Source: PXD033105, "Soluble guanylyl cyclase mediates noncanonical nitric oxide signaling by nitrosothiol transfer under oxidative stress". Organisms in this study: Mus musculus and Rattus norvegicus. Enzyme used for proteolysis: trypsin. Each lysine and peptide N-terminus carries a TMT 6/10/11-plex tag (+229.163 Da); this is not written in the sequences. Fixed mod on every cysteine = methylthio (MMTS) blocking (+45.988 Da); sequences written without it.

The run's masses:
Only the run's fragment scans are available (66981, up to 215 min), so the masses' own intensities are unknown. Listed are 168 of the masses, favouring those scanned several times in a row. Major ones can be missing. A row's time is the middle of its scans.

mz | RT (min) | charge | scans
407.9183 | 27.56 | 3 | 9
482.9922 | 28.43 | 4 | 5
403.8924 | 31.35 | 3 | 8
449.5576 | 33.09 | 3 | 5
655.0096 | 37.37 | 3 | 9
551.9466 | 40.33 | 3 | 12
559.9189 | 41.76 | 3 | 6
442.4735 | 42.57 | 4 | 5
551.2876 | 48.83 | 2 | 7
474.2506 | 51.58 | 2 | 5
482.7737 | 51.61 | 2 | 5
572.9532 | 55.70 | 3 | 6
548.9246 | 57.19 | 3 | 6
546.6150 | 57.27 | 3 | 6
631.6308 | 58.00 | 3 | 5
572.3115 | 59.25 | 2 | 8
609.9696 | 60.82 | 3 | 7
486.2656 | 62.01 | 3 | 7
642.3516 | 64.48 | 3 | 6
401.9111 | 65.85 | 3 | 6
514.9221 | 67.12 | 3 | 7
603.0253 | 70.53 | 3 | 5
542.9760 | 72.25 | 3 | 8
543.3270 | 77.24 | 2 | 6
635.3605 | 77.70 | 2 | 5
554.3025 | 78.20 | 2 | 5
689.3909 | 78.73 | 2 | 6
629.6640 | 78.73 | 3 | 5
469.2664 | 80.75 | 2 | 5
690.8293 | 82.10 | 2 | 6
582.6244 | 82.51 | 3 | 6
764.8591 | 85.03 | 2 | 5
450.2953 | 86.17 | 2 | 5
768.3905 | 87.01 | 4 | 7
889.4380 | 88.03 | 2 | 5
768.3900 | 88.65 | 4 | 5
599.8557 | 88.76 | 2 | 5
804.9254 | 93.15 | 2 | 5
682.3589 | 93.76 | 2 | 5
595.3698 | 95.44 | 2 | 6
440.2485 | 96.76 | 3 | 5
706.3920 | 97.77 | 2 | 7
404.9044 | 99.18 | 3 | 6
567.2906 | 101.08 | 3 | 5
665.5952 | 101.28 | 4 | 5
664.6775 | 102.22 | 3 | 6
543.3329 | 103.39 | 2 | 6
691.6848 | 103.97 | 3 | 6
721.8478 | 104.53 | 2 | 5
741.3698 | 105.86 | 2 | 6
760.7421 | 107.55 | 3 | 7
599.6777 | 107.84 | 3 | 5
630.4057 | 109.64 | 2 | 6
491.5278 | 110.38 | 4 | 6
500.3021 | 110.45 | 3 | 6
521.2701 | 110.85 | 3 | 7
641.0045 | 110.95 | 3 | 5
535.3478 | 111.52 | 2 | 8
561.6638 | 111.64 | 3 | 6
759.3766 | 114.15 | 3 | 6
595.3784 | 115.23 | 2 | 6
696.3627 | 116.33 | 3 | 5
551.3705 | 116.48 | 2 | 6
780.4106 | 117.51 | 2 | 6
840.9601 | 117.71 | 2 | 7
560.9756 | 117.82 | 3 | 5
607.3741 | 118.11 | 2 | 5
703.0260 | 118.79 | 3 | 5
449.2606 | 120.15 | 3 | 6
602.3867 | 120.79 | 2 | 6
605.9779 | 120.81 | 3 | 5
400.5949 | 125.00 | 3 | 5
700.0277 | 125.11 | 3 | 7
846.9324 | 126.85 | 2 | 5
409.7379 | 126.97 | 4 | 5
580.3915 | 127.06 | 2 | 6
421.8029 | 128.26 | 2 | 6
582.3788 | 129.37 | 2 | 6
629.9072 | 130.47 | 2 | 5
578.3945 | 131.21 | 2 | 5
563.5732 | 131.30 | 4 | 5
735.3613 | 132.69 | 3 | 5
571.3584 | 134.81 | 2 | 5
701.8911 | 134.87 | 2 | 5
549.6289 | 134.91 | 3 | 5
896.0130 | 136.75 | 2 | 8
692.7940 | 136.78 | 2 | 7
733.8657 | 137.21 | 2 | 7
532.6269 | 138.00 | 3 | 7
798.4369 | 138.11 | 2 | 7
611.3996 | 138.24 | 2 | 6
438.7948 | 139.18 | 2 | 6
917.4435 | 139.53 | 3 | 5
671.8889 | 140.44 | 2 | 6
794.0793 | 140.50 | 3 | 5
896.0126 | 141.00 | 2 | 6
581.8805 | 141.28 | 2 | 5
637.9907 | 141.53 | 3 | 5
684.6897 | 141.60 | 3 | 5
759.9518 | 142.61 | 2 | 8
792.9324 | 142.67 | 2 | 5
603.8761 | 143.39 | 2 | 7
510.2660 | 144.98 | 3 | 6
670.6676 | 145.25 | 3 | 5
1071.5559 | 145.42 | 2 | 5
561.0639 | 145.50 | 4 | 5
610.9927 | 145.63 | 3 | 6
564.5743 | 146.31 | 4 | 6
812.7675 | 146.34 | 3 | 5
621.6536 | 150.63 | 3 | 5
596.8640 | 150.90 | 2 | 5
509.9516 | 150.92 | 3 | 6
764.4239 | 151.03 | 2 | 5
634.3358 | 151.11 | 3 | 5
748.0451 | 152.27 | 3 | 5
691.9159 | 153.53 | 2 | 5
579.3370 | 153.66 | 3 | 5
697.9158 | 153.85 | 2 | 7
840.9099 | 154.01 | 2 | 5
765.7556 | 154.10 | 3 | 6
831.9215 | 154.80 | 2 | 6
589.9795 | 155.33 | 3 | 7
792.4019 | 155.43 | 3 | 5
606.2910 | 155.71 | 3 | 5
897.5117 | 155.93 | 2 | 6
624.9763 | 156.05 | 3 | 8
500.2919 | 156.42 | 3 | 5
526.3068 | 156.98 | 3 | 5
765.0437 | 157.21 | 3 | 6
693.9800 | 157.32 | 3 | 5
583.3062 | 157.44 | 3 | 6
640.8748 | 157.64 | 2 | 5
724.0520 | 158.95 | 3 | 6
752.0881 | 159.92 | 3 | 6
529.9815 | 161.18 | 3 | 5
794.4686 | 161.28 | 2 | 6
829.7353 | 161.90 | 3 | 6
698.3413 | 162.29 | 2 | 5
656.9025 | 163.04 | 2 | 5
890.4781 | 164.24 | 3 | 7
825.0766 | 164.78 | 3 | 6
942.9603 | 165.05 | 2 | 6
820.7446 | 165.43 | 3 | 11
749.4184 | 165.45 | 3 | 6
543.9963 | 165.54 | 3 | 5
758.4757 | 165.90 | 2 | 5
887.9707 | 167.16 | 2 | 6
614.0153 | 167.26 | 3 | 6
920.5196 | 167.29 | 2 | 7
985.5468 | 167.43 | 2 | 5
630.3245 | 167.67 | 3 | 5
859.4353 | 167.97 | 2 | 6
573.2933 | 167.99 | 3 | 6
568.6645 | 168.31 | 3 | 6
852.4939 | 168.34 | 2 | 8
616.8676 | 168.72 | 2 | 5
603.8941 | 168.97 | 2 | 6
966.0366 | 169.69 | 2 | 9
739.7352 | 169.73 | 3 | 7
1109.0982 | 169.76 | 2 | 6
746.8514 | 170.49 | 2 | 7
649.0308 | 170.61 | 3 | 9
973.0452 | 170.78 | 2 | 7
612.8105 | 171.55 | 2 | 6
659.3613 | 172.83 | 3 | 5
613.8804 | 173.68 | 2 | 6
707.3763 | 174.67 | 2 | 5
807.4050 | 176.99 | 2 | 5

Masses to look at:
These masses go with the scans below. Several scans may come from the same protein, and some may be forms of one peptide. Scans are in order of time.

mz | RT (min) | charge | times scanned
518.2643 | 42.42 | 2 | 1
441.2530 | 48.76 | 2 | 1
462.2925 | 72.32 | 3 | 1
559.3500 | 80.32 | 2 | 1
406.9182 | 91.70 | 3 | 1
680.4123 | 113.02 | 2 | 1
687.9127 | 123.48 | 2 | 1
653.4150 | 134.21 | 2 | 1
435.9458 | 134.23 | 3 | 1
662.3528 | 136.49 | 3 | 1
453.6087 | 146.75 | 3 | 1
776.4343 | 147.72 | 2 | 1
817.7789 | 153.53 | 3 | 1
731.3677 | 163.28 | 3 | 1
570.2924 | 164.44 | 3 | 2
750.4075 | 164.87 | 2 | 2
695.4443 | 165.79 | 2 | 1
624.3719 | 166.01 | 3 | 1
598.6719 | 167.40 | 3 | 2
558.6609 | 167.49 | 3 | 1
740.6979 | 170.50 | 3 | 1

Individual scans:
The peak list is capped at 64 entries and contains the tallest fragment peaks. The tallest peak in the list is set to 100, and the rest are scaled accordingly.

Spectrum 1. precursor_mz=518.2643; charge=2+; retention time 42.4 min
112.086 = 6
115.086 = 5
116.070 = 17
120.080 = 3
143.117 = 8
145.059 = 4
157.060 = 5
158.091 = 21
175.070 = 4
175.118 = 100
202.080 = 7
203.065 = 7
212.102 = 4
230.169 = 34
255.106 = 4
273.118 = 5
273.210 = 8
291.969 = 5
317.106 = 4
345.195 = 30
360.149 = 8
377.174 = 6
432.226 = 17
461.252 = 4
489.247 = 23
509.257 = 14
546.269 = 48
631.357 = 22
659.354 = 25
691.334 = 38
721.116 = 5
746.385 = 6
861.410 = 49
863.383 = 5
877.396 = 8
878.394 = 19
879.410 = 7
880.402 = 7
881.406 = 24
Candidate sequences:
#1 DSGGISDR, 99%
Fragment assignments:
175.118	y1
377.174	y3
691.334	y7
345.195	b1
432.226	b2
489.247	b3
546.269	b4
659.354	b5
746.385	b6
861.410	b7
158.091	y1-NH3
273.118	y2-NH3
360.149	y3-NH3
461.252	a3
631.357	a5
509.257	precursor-H2O(2+)
145.059	SG internal
175.070	SD-CO internal
202.080	SGG internal
203.065	SD internal
112.086	imm(R-NH3)
230.169	whole tag

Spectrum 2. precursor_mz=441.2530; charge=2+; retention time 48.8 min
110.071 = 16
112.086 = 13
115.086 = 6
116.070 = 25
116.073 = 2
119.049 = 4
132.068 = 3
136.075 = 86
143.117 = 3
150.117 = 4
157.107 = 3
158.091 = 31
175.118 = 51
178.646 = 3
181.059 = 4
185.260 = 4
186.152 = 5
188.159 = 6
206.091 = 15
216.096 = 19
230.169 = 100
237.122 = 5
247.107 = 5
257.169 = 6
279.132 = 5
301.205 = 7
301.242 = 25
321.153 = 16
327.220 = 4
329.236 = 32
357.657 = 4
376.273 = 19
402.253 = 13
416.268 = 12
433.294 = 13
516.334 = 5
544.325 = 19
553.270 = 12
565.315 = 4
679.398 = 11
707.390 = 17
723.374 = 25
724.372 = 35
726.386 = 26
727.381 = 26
Candidate sequences: unknown

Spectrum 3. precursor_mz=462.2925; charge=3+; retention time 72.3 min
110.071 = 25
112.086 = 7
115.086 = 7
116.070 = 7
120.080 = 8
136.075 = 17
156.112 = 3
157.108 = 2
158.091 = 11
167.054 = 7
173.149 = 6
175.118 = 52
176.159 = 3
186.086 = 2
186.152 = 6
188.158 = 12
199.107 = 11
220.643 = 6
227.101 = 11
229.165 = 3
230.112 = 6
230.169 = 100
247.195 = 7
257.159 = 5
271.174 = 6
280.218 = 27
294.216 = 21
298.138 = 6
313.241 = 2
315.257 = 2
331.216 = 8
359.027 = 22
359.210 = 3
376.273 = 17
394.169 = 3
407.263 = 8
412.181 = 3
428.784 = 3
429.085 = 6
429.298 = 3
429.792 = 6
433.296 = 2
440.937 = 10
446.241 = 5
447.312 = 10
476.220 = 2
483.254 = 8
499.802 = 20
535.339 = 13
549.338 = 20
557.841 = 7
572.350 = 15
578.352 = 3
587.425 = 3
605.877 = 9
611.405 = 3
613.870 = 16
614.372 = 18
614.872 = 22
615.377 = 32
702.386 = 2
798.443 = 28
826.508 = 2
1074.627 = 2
Candidate sequences:
#1 KPEAGGVIR, 98%
Fragment assignments:
175.118	y1
572.350	y6
798.443	y8
587.425	b1
294.216	b1(2+)
407.263	b3(2+)
499.802	b6(2+)
549.338	b7(2+)
605.877	b8(2+)
157.108	y1-H2O
158.091	y1-NH3
271.174	y2-NH3
186.086	AGG internal
298.138	PEA internal
412.181	PEAGG internal
112.086	imm(R-NH3)
230.169	whole tag

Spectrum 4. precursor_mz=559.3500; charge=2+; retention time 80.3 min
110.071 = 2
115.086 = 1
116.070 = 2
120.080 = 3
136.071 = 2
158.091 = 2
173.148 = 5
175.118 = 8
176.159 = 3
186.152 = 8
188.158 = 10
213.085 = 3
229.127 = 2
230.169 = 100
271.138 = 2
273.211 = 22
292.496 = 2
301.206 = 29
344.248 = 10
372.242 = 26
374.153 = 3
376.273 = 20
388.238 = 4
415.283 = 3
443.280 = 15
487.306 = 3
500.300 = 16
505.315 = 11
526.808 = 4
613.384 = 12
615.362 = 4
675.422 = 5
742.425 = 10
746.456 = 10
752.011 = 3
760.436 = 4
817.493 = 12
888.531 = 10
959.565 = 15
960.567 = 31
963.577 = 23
Candidate sequences:
#1 AAAGIEK, 99%
Fragment assignments:
376.273	y1
505.315	y2
675.422	y4
746.456	y5
817.493	y6
301.206	b1
372.242	b2
443.280	b3
500.300	b4
613.384	b5
742.425	b6
487.306	y2-H2O
273.211	a1
344.248	a2
415.283	a3
230.169	whole tag

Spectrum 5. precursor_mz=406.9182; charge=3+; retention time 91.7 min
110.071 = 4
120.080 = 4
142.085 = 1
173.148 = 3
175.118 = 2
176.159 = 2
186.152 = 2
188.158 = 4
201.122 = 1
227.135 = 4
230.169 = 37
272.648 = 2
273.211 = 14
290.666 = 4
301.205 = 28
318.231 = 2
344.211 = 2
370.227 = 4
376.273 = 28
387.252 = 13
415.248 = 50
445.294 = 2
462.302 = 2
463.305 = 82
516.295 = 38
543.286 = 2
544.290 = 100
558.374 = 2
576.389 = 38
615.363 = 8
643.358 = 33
Candidate sequences:
#1 ANEVISK, 99%
Fragment assignments:
376.273	y1
463.305	y2
576.389	y3
301.205	b1
415.248	b2
544.290	b3
643.358	b4
445.294	y2-H2O
558.374	y3-H2O
273.211	a1
387.252	a2
516.295	a3
615.363	a4
201.122	IS internal
230.169	whole tag

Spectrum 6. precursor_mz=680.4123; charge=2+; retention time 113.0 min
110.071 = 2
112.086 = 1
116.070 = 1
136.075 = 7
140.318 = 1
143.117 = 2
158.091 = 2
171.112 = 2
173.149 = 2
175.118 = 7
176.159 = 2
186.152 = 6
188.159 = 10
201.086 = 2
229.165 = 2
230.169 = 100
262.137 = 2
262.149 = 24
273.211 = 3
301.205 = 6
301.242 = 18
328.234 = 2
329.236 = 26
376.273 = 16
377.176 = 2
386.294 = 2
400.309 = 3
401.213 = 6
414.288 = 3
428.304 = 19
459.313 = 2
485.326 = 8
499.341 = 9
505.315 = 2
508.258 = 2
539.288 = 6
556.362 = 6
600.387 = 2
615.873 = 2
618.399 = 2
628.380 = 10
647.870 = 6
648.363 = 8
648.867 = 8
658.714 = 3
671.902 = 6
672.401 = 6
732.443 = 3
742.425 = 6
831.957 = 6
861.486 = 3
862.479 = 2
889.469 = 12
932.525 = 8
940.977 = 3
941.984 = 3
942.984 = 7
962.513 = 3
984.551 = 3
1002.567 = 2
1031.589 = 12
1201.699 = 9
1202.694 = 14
Candidate sequences:
#1 VVAENLEK, 99%
Fragment assignments:
376.273	y1
505.315	y2
618.399	y3
732.443	y4
861.486	y5
932.525	y6
1031.589	y7
329.236	b1
428.304	b2
499.341	b3
628.380	b4
742.425	b5
984.551	b7
600.387	y3-H2O
301.242	a1
400.309	a2
671.902	precursor-NH3(2+)
230.169	whole tag
672.401	precursor-NH3(2+) M+1

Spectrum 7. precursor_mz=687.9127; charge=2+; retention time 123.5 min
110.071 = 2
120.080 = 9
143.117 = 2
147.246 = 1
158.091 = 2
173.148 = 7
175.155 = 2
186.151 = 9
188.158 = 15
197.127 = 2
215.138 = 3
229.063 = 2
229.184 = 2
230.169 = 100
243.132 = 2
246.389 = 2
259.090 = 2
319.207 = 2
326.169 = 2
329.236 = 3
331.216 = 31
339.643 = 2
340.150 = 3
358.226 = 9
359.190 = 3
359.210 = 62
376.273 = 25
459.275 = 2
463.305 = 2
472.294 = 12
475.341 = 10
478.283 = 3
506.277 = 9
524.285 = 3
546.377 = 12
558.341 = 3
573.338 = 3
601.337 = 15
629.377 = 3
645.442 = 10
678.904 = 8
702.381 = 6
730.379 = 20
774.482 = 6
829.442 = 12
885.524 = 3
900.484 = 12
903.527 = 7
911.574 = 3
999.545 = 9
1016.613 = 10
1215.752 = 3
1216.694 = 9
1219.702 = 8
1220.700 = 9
Candidate sequences:
#1 ELEEVAVK, 99%
Fragment assignments:
376.273	y1
475.341	y2
546.377	y3
645.442	y4
774.482	y5
903.527	y6
1016.613	y7
359.210	b1
472.294	b2
601.337	b3
730.379	b4
829.442	b5
900.484	b6
999.545	b7
885.524	y6-H2O
331.216	a1
573.338	a3
702.381	a4
678.904	precursor-H2O(2+)
215.138	LE-CO internal
243.132	LE internal
259.090	EE internal
230.169	whole tag

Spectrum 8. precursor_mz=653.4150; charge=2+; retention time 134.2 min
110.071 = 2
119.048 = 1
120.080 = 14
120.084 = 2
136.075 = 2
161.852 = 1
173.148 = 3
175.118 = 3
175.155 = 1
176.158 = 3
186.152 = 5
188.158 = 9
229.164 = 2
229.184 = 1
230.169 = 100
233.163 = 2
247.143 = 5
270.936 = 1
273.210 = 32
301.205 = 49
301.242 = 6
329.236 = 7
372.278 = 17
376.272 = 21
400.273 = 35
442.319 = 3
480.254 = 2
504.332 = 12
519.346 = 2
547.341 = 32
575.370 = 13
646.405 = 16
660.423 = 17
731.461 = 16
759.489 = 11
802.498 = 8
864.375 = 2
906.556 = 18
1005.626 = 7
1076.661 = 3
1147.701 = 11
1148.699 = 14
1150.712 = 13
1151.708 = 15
Candidate sequences:
#1 AVFLAAQK, 99%
Fragment assignments:
376.272	y1
504.332	y2
575.370	y3
646.405	y4
759.489	y5
906.556	y6
1005.626	y7
301.205	b1
400.273	b2
547.341	b3
660.423	b4
731.461	b5
802.498	b6
273.210	a1
372.278	a2
519.346	a3
247.143	VF internal
120.080	imm(F)
230.169	whole tag

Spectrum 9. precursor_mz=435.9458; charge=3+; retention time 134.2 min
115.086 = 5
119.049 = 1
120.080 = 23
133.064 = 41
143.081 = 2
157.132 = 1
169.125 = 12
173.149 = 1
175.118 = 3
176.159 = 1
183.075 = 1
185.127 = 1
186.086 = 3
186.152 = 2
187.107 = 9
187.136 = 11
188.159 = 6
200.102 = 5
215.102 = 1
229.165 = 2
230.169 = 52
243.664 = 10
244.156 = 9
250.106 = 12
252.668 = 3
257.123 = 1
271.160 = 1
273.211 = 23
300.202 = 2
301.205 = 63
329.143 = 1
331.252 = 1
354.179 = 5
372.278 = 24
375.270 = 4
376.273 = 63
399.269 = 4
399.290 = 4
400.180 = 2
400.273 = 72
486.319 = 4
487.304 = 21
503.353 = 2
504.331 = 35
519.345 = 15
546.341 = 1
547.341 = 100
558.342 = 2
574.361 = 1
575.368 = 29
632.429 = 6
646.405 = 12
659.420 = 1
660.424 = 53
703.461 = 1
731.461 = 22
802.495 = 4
The same neutral mass as scan 8, in a different charge state and at about the same time. The peaks in common include scan 8's b3, b4, b5, b6, y1, y2, y3 and y4.
Candidate sequences:
#1 AVFLAAQK, 99%
Fragment assignments:
376.273	y1
504.331	y2
252.668	y2(2+)
575.368	y3
646.405	y4
301.205	b1
400.273	b2
547.341	b3
660.424	b4
731.461	b5
802.495	b6
486.319	y2-H2O
487.304	y2-NH3
244.156	y2-NH3(2+)
558.342	y3-NH3
273.211	a1
372.278	a2
519.345	a3
632.429	a4
703.461	a5
115.086	AA-CO internal
143.081	AA internal
157.132	LA-CO internal
185.127	LA internal
200.102	AQ internal
120.080	imm(F)
230.169	whole tag

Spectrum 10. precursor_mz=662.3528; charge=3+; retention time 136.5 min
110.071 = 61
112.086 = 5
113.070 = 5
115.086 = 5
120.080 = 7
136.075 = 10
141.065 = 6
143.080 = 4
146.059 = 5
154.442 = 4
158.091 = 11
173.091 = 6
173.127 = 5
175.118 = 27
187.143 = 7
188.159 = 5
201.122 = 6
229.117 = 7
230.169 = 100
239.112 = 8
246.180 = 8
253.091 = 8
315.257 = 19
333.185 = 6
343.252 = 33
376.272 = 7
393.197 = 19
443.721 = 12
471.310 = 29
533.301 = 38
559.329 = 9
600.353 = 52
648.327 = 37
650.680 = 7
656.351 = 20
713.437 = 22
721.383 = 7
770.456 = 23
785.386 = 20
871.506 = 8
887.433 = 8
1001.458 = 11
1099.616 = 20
Candidate sequences:
#1 IQELGTLDTHDSLGTR, 99%
Fragment assignments:
175.118	y1
333.185	y3
533.301	y5
648.327	y6
785.386	y7
393.197	y7(2+)
443.721	y8(2+)
1001.458	y9
343.252	b1
471.310	b2
600.353	b3
713.437	b4
770.456	b5
871.506	b6
1099.616	b8
158.091	y1-NH3
315.257	a1
656.351	precursor-H2O(3+)
173.127	SL-CO internal
201.122	SL internal
229.117	LD internal
239.112	TH internal
253.091	HD internal
110.071	imm(H)
112.086	imm(R-NH3)
230.169	whole tag

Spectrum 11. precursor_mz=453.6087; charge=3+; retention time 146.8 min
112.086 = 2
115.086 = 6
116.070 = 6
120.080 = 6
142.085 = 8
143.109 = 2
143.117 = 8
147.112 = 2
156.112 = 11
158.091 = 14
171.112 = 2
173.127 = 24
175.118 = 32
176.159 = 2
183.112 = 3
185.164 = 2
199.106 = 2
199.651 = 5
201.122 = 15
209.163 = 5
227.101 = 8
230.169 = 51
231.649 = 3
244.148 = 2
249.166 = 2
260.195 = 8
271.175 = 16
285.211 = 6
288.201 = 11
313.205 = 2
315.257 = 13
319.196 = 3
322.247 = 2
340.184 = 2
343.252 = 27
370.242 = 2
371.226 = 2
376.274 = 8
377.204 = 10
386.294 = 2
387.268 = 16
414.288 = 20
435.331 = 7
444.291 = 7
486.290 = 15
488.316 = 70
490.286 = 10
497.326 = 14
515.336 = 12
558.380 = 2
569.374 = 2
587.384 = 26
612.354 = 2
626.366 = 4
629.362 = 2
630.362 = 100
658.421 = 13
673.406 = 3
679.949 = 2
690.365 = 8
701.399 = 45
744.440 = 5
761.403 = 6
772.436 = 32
Candidate sequences:
#1 LATN[Deamidated]AAVTVLR, 99%
Fragment assignments:
175.118	y1
288.201	y2
387.268	y3
488.316	y4
587.384	y5
658.421	y6
343.252	b1
414.288	b2
515.336	b3
630.362	b4
701.399	b5
772.436	b6
158.091	y1-NH3
271.175	y2-NH3
370.242	y3-NH3
569.374	y5-H2O
497.326	b3-H2O
612.354	b4-H2O
315.257	a1
386.294	a2
673.406	a5
744.440	a6
143.117	AV-CO internal
171.112	AV internal
173.127	VT-CO internal
183.112	VT-H2O internal
201.122	VT internal
371.226	AVTV internal
112.086	imm(R-NH3)
230.169	whole tag

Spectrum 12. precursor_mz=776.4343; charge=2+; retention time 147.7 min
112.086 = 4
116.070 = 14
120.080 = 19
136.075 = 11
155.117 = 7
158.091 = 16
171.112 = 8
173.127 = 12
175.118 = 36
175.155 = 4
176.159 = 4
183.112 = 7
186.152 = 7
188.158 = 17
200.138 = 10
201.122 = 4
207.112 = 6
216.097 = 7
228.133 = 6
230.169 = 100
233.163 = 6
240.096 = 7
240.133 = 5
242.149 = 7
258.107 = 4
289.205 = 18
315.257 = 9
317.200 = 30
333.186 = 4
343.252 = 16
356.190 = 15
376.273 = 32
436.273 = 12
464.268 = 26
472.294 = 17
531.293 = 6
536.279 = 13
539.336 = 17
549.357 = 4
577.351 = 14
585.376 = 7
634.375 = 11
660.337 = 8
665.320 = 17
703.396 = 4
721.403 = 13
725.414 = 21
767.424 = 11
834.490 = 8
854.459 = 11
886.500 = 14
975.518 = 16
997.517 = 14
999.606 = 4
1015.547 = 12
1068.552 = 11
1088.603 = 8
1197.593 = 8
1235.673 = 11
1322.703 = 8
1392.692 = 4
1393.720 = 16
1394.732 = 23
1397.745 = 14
Candidate sequences:
#1 SFLGSISQQSIR, 99%
Fragment assignments:
175.118	y1
975.518	y9
1088.603	y10
1235.673	y11
317.200	b1
464.268	b2
577.351	b3
634.375	b4
721.403	b5
834.490	b6
158.091	y1-NH3
703.396	b5-H2O
289.205	a1
436.273	a2
549.357	a3
767.424	precursor-H2O(2+)
112.086	imm(R-NH3)
120.080	imm(F)
230.169	whole tag

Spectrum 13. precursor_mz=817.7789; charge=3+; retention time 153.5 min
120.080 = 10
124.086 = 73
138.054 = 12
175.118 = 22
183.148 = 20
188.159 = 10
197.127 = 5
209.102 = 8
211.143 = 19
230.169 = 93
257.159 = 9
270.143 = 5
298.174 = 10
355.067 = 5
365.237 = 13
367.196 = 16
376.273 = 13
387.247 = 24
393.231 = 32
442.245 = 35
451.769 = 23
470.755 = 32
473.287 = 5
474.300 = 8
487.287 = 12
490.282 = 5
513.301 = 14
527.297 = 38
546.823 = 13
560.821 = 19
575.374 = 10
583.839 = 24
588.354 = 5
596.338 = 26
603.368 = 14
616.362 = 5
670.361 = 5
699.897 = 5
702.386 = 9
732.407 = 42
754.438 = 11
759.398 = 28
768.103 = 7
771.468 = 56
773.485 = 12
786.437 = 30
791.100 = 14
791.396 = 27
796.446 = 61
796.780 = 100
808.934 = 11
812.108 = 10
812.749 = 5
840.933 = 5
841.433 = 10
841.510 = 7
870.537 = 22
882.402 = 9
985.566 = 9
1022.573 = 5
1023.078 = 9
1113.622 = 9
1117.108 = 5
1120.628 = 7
Candidate sequences:
#1 AKDEAFAM[Oxidation]QDVPLSSIVR, 99%
Fragment assignments:
175.118	y1
474.300	y4
771.468	y7
870.537	y8
985.566	y9
1113.622	y10
773.485	b3
387.247	b3(2+)
451.769	b4(2+)
487.287	b5(2+)
1120.628	b6
560.821	b6(2+)
596.338	b7(2+)
791.396	b10(2+)
840.933	b11(2+)
257.159	y2-NH3
754.438	y7-NH3
796.446	precursor-CH4SO(3+)
812.108	precursor-NH3(3+)
298.174	PLS internal
120.080	imm(F)
230.169	whole tag
796.780	precursor-CH4SO(3+) M+1

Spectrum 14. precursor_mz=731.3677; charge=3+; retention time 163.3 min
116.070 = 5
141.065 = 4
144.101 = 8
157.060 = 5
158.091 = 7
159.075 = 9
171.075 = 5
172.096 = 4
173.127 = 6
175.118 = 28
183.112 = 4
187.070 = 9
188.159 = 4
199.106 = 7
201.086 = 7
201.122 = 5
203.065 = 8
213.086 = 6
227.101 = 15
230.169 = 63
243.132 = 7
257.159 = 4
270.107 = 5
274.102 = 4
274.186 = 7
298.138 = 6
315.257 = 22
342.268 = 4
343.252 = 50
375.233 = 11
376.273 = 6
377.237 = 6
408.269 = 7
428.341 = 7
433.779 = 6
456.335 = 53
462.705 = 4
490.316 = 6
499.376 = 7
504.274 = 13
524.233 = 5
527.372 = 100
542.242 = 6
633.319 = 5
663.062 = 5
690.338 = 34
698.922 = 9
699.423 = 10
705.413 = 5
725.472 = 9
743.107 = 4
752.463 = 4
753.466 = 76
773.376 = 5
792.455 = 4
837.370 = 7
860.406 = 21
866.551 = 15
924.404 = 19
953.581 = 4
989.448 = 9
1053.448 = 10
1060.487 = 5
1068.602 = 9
Candidate sequences:
#1 LLAPELSDAESM[Oxidation]GEETVR, 99%
Fragment assignments:
175.118	y1
274.186	y2
375.233	y3
504.274	y4
633.319	y5
690.338	y6
837.370	y7
924.404	y8
462.705	y8(2+)
1053.448	y9
343.252	b1
456.335	b2
527.372	b3
753.466	b5
866.551	b6
953.581	b7
1068.602	b8
158.091	y1-NH3
257.159	y2-NH3
773.376	y7-CH4SO
860.406	y8-CH4SO
989.448	y9-CH4SO
1060.487	y10-CH4SO
315.257	a1
428.341	a2
499.376	a3
725.472	a5
159.075	DA-CO internal
173.127	LS-CO internal
183.112	LS-H2O internal
187.070	DA internal
199.106	PE-CO internal
201.086	AE internal
201.122	LS internal
203.065	SD internal
227.101	PE internal
243.132	EL internal
274.102	SDA internal
298.138	APE internal
542.242	PELSD internal
230.169	whole tag

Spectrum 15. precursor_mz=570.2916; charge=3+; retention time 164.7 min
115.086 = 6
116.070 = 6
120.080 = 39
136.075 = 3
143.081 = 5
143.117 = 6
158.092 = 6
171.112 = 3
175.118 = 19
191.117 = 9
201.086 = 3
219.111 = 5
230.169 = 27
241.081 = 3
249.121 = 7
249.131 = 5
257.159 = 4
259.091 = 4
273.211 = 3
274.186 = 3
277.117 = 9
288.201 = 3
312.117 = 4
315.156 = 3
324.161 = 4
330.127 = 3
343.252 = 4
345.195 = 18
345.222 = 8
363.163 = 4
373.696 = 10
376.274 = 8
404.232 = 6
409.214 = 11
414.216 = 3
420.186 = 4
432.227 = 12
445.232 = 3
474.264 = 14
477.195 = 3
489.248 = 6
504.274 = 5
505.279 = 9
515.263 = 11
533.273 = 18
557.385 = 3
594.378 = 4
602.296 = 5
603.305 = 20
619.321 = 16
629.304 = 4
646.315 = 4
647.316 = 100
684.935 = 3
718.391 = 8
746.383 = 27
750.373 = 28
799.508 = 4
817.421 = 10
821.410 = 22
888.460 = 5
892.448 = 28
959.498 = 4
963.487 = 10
Candidate sequences:
#1 DSTNVAAAFEEAVR, 99%
Fragment assignments:
175.118	y1
274.186	y2
345.222	y3
474.264	y4
603.305	y5
750.373	y6
821.410	y7
892.448	y8
963.487	y9
345.195	b1
432.227	b2
533.273	b3
647.316	b4
746.383	b5
817.421	b6
888.460	b7
959.498	b8
158.092	y1-NH3
257.159	y2-NH3
414.216	b2-H2O
515.263	b3-H2O
629.304	b4-H2O
404.232	a2
505.279	a3
619.321	a4
718.391	a5
115.086	AA-CO internal
143.081	AA internal
143.117	VA-CO internal
171.112	VA internal
191.117	AF-CO internal
201.086	EA internal
219.111	AF internal
241.081	EE-H2O internal
249.121	FE-CO internal
259.091	EE internal
277.117	FE internal
312.117	EEA-H2O internal
330.127	EEA internal
477.195	AFEE internal
120.080	imm(F)
230.169	whole tag

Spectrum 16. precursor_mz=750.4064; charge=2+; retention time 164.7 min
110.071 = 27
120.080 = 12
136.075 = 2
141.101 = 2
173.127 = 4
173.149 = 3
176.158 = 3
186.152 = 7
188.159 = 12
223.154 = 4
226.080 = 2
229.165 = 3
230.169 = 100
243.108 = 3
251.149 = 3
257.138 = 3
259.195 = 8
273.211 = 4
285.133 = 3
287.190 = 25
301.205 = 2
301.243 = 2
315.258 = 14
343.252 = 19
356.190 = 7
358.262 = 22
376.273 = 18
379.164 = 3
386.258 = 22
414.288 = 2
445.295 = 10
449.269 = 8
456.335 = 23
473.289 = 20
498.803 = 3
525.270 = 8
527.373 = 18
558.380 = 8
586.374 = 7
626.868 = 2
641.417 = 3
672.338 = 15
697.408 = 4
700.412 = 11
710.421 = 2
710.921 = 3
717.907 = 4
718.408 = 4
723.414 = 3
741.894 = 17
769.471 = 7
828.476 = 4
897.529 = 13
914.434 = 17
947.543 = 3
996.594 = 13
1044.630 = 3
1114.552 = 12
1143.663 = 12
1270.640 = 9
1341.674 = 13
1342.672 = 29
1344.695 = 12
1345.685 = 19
Candidate sequences:
#1 GVSINQFCK, 99%
Fragment assignments:
376.273	y1
525.270	y2
672.338	y3
914.434	y5
1114.552	y7
287.190	b1
386.258	b2
473.289	b3
586.374	b4
700.412	b5
828.476	b6
259.195	a1
358.262	a2
445.295	a3
558.380	a4
741.894	precursor-NH3(2+)
356.190	INQ internal
120.080	imm(F)
230.169	whole tag

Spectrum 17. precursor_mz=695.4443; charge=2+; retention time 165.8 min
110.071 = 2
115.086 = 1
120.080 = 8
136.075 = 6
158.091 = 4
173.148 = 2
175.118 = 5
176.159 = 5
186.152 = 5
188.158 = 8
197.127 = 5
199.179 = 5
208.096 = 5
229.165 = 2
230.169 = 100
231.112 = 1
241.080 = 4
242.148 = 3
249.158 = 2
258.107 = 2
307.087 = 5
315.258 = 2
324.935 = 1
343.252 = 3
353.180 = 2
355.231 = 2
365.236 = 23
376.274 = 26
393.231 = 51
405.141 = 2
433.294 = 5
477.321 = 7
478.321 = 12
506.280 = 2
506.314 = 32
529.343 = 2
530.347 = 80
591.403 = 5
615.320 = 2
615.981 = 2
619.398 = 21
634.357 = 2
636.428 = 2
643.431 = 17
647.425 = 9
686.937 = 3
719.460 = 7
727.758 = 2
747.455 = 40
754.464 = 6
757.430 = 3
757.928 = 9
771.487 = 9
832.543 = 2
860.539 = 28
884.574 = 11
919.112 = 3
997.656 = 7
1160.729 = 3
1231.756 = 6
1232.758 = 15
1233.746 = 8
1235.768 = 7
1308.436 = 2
Candidate sequences:
#1 YLLQLPGK, 99%
Fragment assignments:
376.274	y1
433.294	y2
530.347	y3
643.431	y4
771.487	y5
884.574	y6
997.656	y7
393.231	b1
506.314	b2
619.398	b3
747.455	b4
860.539	b5
754.464	y5-NH3
365.236	a1
478.321	a2
591.403	a3
719.460	a4
832.543	a5
686.937	precursor-NH3(2+)
242.148	LQ internal
355.231	LLQ internal
136.075	imm(Y)
230.169	whole tag

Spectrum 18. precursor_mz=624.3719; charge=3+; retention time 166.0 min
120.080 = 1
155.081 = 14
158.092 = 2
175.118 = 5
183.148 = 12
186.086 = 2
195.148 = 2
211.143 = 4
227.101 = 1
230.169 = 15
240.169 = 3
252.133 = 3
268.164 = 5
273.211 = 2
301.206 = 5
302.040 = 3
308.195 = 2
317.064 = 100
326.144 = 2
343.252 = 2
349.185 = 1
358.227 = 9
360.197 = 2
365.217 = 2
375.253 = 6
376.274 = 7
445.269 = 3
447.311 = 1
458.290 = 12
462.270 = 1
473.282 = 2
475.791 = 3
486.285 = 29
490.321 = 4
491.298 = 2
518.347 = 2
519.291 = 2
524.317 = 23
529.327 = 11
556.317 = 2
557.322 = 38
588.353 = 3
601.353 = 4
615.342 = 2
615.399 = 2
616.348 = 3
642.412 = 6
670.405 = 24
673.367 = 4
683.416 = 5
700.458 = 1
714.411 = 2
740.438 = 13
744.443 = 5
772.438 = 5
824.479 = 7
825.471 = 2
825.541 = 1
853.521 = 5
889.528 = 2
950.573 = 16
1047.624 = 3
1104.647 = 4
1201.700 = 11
Candidate sequences:
#1 AGQAIPGPPLGPILGQR, 99%
Fragment assignments:
175.118	y1
360.197	y3
473.282	y4
683.416	y6
740.438	y7
853.521	y8
950.573	y9
475.791	y9(2+)
1047.624	y10
524.317	y10(2+)
1104.647	y11
1201.700	y12
601.353	y12(2+)
301.206	b1
358.227	b2
486.285	b3
557.322	b4
670.405	b5
824.479	b7
158.092	y1-NH3
273.211	a1
458.290	a3
529.327	a4
642.412	a5
155.081	PG internal
183.148	IP-CO internal
186.086	GQ internal
211.143	IP internal
252.133	PGP internal
268.164	IPG internal
308.195	PPL internal
349.185	PGPP internal
365.217	IPGP internal
462.270	PGPPL internal
519.291	PGPPLG internal
230.169	whole tag

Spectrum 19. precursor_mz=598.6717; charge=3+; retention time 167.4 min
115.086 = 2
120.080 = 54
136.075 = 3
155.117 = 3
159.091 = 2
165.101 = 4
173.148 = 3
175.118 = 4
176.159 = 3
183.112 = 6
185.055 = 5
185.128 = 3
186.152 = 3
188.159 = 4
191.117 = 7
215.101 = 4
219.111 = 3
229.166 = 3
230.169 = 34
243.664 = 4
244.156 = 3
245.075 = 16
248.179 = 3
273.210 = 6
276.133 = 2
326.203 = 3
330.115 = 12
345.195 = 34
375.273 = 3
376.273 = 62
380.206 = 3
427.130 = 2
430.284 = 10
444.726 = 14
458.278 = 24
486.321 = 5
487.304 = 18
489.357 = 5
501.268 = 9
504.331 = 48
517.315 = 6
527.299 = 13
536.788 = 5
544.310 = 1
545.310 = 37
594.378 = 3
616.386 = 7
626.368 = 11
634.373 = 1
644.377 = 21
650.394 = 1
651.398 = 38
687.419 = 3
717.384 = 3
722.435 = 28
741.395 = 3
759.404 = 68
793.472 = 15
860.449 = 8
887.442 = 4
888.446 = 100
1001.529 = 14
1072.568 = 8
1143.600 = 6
Candidate sequences:
#1 DLSVDELAAFQK, 99%
Fragment assignments:
376.273	y1
504.331	y2
651.398	y3
326.203	y3(2+)
722.435	y4
793.472	y5
345.195	b1
458.278	b2
545.310	b3
644.377	b4
759.404	b5
888.446	b6
1001.529	b7
1072.568	b8
1143.600	b9
486.321	y2-H2O
487.304	y2-NH3
244.156	y2-NH3(2+)
634.373	y3-NH3
527.299	b3-H2O
626.368	b4-H2O
741.395	b5-H2O
430.284	a2
517.315	a3
616.386	a4
860.449	a6
185.128	LA internal
191.117	AF-CO internal
215.101	VD internal
219.111	AF internal
245.075	DE internal
276.133	FQ internal
120.080	imm(F)
230.169	whole tag

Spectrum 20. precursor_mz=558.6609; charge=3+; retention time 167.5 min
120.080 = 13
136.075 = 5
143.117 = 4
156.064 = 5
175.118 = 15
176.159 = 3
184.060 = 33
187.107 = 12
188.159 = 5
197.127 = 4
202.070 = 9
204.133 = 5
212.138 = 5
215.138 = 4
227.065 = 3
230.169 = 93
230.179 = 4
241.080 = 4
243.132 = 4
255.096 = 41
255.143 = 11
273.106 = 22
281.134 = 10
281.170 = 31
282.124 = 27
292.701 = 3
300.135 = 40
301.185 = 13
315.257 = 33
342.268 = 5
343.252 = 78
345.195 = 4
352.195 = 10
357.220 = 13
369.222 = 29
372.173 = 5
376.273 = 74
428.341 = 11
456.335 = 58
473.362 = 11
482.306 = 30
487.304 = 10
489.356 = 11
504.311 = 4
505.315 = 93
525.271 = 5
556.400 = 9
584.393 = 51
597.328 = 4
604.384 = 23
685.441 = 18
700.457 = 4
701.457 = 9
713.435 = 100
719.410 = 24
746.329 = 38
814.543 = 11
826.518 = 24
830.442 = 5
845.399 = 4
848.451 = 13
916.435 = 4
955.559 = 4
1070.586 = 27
Candidate sequences:
#1 LIQELEDVEK, 99%
Fragment assignments:
376.273	y1
505.315	y2
604.384	y3
719.410	y4
848.451	y5
343.252	b1
456.335	b2
584.393	b3
713.435	b4
826.518	b5
955.559	b6
1070.586	b7
487.304	y2-H2O
830.442	y5-H2O
315.257	a1
428.341	a2
556.400	a3
685.441	a4
215.138	EL-CO internal
243.132	EL internal
372.173	ELE internal
230.169	whole tag

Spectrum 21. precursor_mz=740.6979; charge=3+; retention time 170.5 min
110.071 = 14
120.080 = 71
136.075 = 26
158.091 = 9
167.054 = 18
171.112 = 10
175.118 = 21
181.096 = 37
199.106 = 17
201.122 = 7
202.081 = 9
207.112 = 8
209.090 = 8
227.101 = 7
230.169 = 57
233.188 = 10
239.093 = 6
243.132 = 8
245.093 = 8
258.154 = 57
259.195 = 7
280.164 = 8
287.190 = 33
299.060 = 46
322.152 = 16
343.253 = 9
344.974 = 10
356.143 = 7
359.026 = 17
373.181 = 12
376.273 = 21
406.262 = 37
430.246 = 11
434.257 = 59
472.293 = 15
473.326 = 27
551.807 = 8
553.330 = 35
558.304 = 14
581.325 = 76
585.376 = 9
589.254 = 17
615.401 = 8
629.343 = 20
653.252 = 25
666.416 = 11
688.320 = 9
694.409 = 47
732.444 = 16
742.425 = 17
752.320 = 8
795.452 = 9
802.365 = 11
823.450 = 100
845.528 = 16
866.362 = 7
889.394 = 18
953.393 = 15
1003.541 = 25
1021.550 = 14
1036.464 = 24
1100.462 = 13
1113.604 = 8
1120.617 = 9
Candidate sequences:
#1 GFFIEPTVFSNVTDDM[Oxidation]R, 99%
Fragment assignments:
175.118	y1
322.152	y2
653.252	y5
752.320	y6
866.362	y7
953.393	y8
1100.462	y9
287.190	b1
434.257	b2
581.325	b3
694.409	b4
823.450	b5
1021.550	b7
1120.617	b8
158.091	y1-NH3
258.154	y2-CH4SO
373.181	y3-CH4SO
589.254	y5-CH4SO
688.320	y6-CH4SO
802.365	y7-CH4SO
889.394	y8-CH4SO
1036.464	y9-CH4SO
1003.541	b7-H2O
259.195	a1
406.262	a2
553.330	a3
666.416	a4
795.452	a5
171.112	PT-CO internal
181.096	PT-H2O internal
199.106	PT internal
201.122	TV internal
202.081	SN internal
209.090	EP-H2O internal
227.101	EP internal
243.132	IE internal
120.080	imm(F)
230.169	whole tag
Apparently also in the isolation window: LELFLPEEYPM[Oxidation]AAPK, 3+, precursor 741.41. Ions: y1 376.273, b2 472.293, y2 473.326, b3 585.376, y4 615.401, b4 732.444, b5 845.528

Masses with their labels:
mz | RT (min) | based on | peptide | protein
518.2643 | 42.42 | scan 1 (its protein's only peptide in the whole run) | DSGGISDR | Cd99 (rests on one peptide)
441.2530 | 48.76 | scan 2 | no label | -
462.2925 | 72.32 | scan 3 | KPEAGGVIR | Mrpl11
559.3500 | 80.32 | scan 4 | AAAGIEK | Mrpl11
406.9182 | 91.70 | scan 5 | ANEVISK | Cct8
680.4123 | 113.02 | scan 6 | VVAENLEK | Becn1
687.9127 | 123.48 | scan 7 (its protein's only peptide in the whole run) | ELEEVAVK | Tcp11l1 (rests on one peptide)
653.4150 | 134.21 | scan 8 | AVFLAAQK | Mrpl11
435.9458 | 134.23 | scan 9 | AVFLAAQK | Mrpl11
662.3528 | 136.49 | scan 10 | IQELGTLDTHDSLGTR | Pih1d1
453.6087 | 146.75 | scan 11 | LATN[Deamidated]AAVTVLR | Cct8
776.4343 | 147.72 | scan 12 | SFLGSISQQSIR | Pih1d1
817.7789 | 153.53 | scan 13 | AKDEAFAM[Oxidation]QDVPLSSIVR | Mrpl11
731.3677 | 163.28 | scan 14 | LLAPELSDAESM[Oxidation]GEETVR | Pih1d1
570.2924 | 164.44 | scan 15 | DSTNVAAAFEEAVR | Rab9a
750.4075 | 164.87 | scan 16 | GVSINQFCK | Mrpl11
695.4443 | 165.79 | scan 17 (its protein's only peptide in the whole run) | YLLQLPGK | Ggps1 (rests on one peptide)
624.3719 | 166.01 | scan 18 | AGQAIPGPPLGPILGQR | Mrpl11
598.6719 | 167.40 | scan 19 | DLSVDELAAFQK | Mrpl11
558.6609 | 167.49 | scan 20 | LIQELEDVEK | Becn1
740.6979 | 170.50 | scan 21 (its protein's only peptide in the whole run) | GFFIEPTVFSNVTDDM[Oxidation]R | Aldh1a2 (rests on one peptide)

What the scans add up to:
- Scans 3, 4, 8, 9, 13, 16, 18 and 19: 7 peptides of Large ribosomal subunit protein uL11m (Mrpl11, Q5XIE3, Rattus norvegicus). These scans cover residues 13-21, 26-51, 93-99, 125-142, 158-169 and 172-179 of its 203 residues.
- Scans 5 and 11: 2 peptides of T-complex protein 1 subunit theta (Cct8, P42932, Mus musculus). These scans cover residues 460-466 and 510-520 of its 548 residues.
- Scans 6 and 20: 2 peptides of Beclin-1 (Becn1, Q91XJ1, Rattus norvegicus). These scans cover residues 192-201 and 205-212 of its 448 residues.
- Scans 10, 12 and 14: 3 peptides of PIH1 domain-containing protein 1 (Pih1d1, Q4V7F5, Rattus norvegicus). These scans cover residues 6-23, 169-180 and 187-202 of its 290 residues.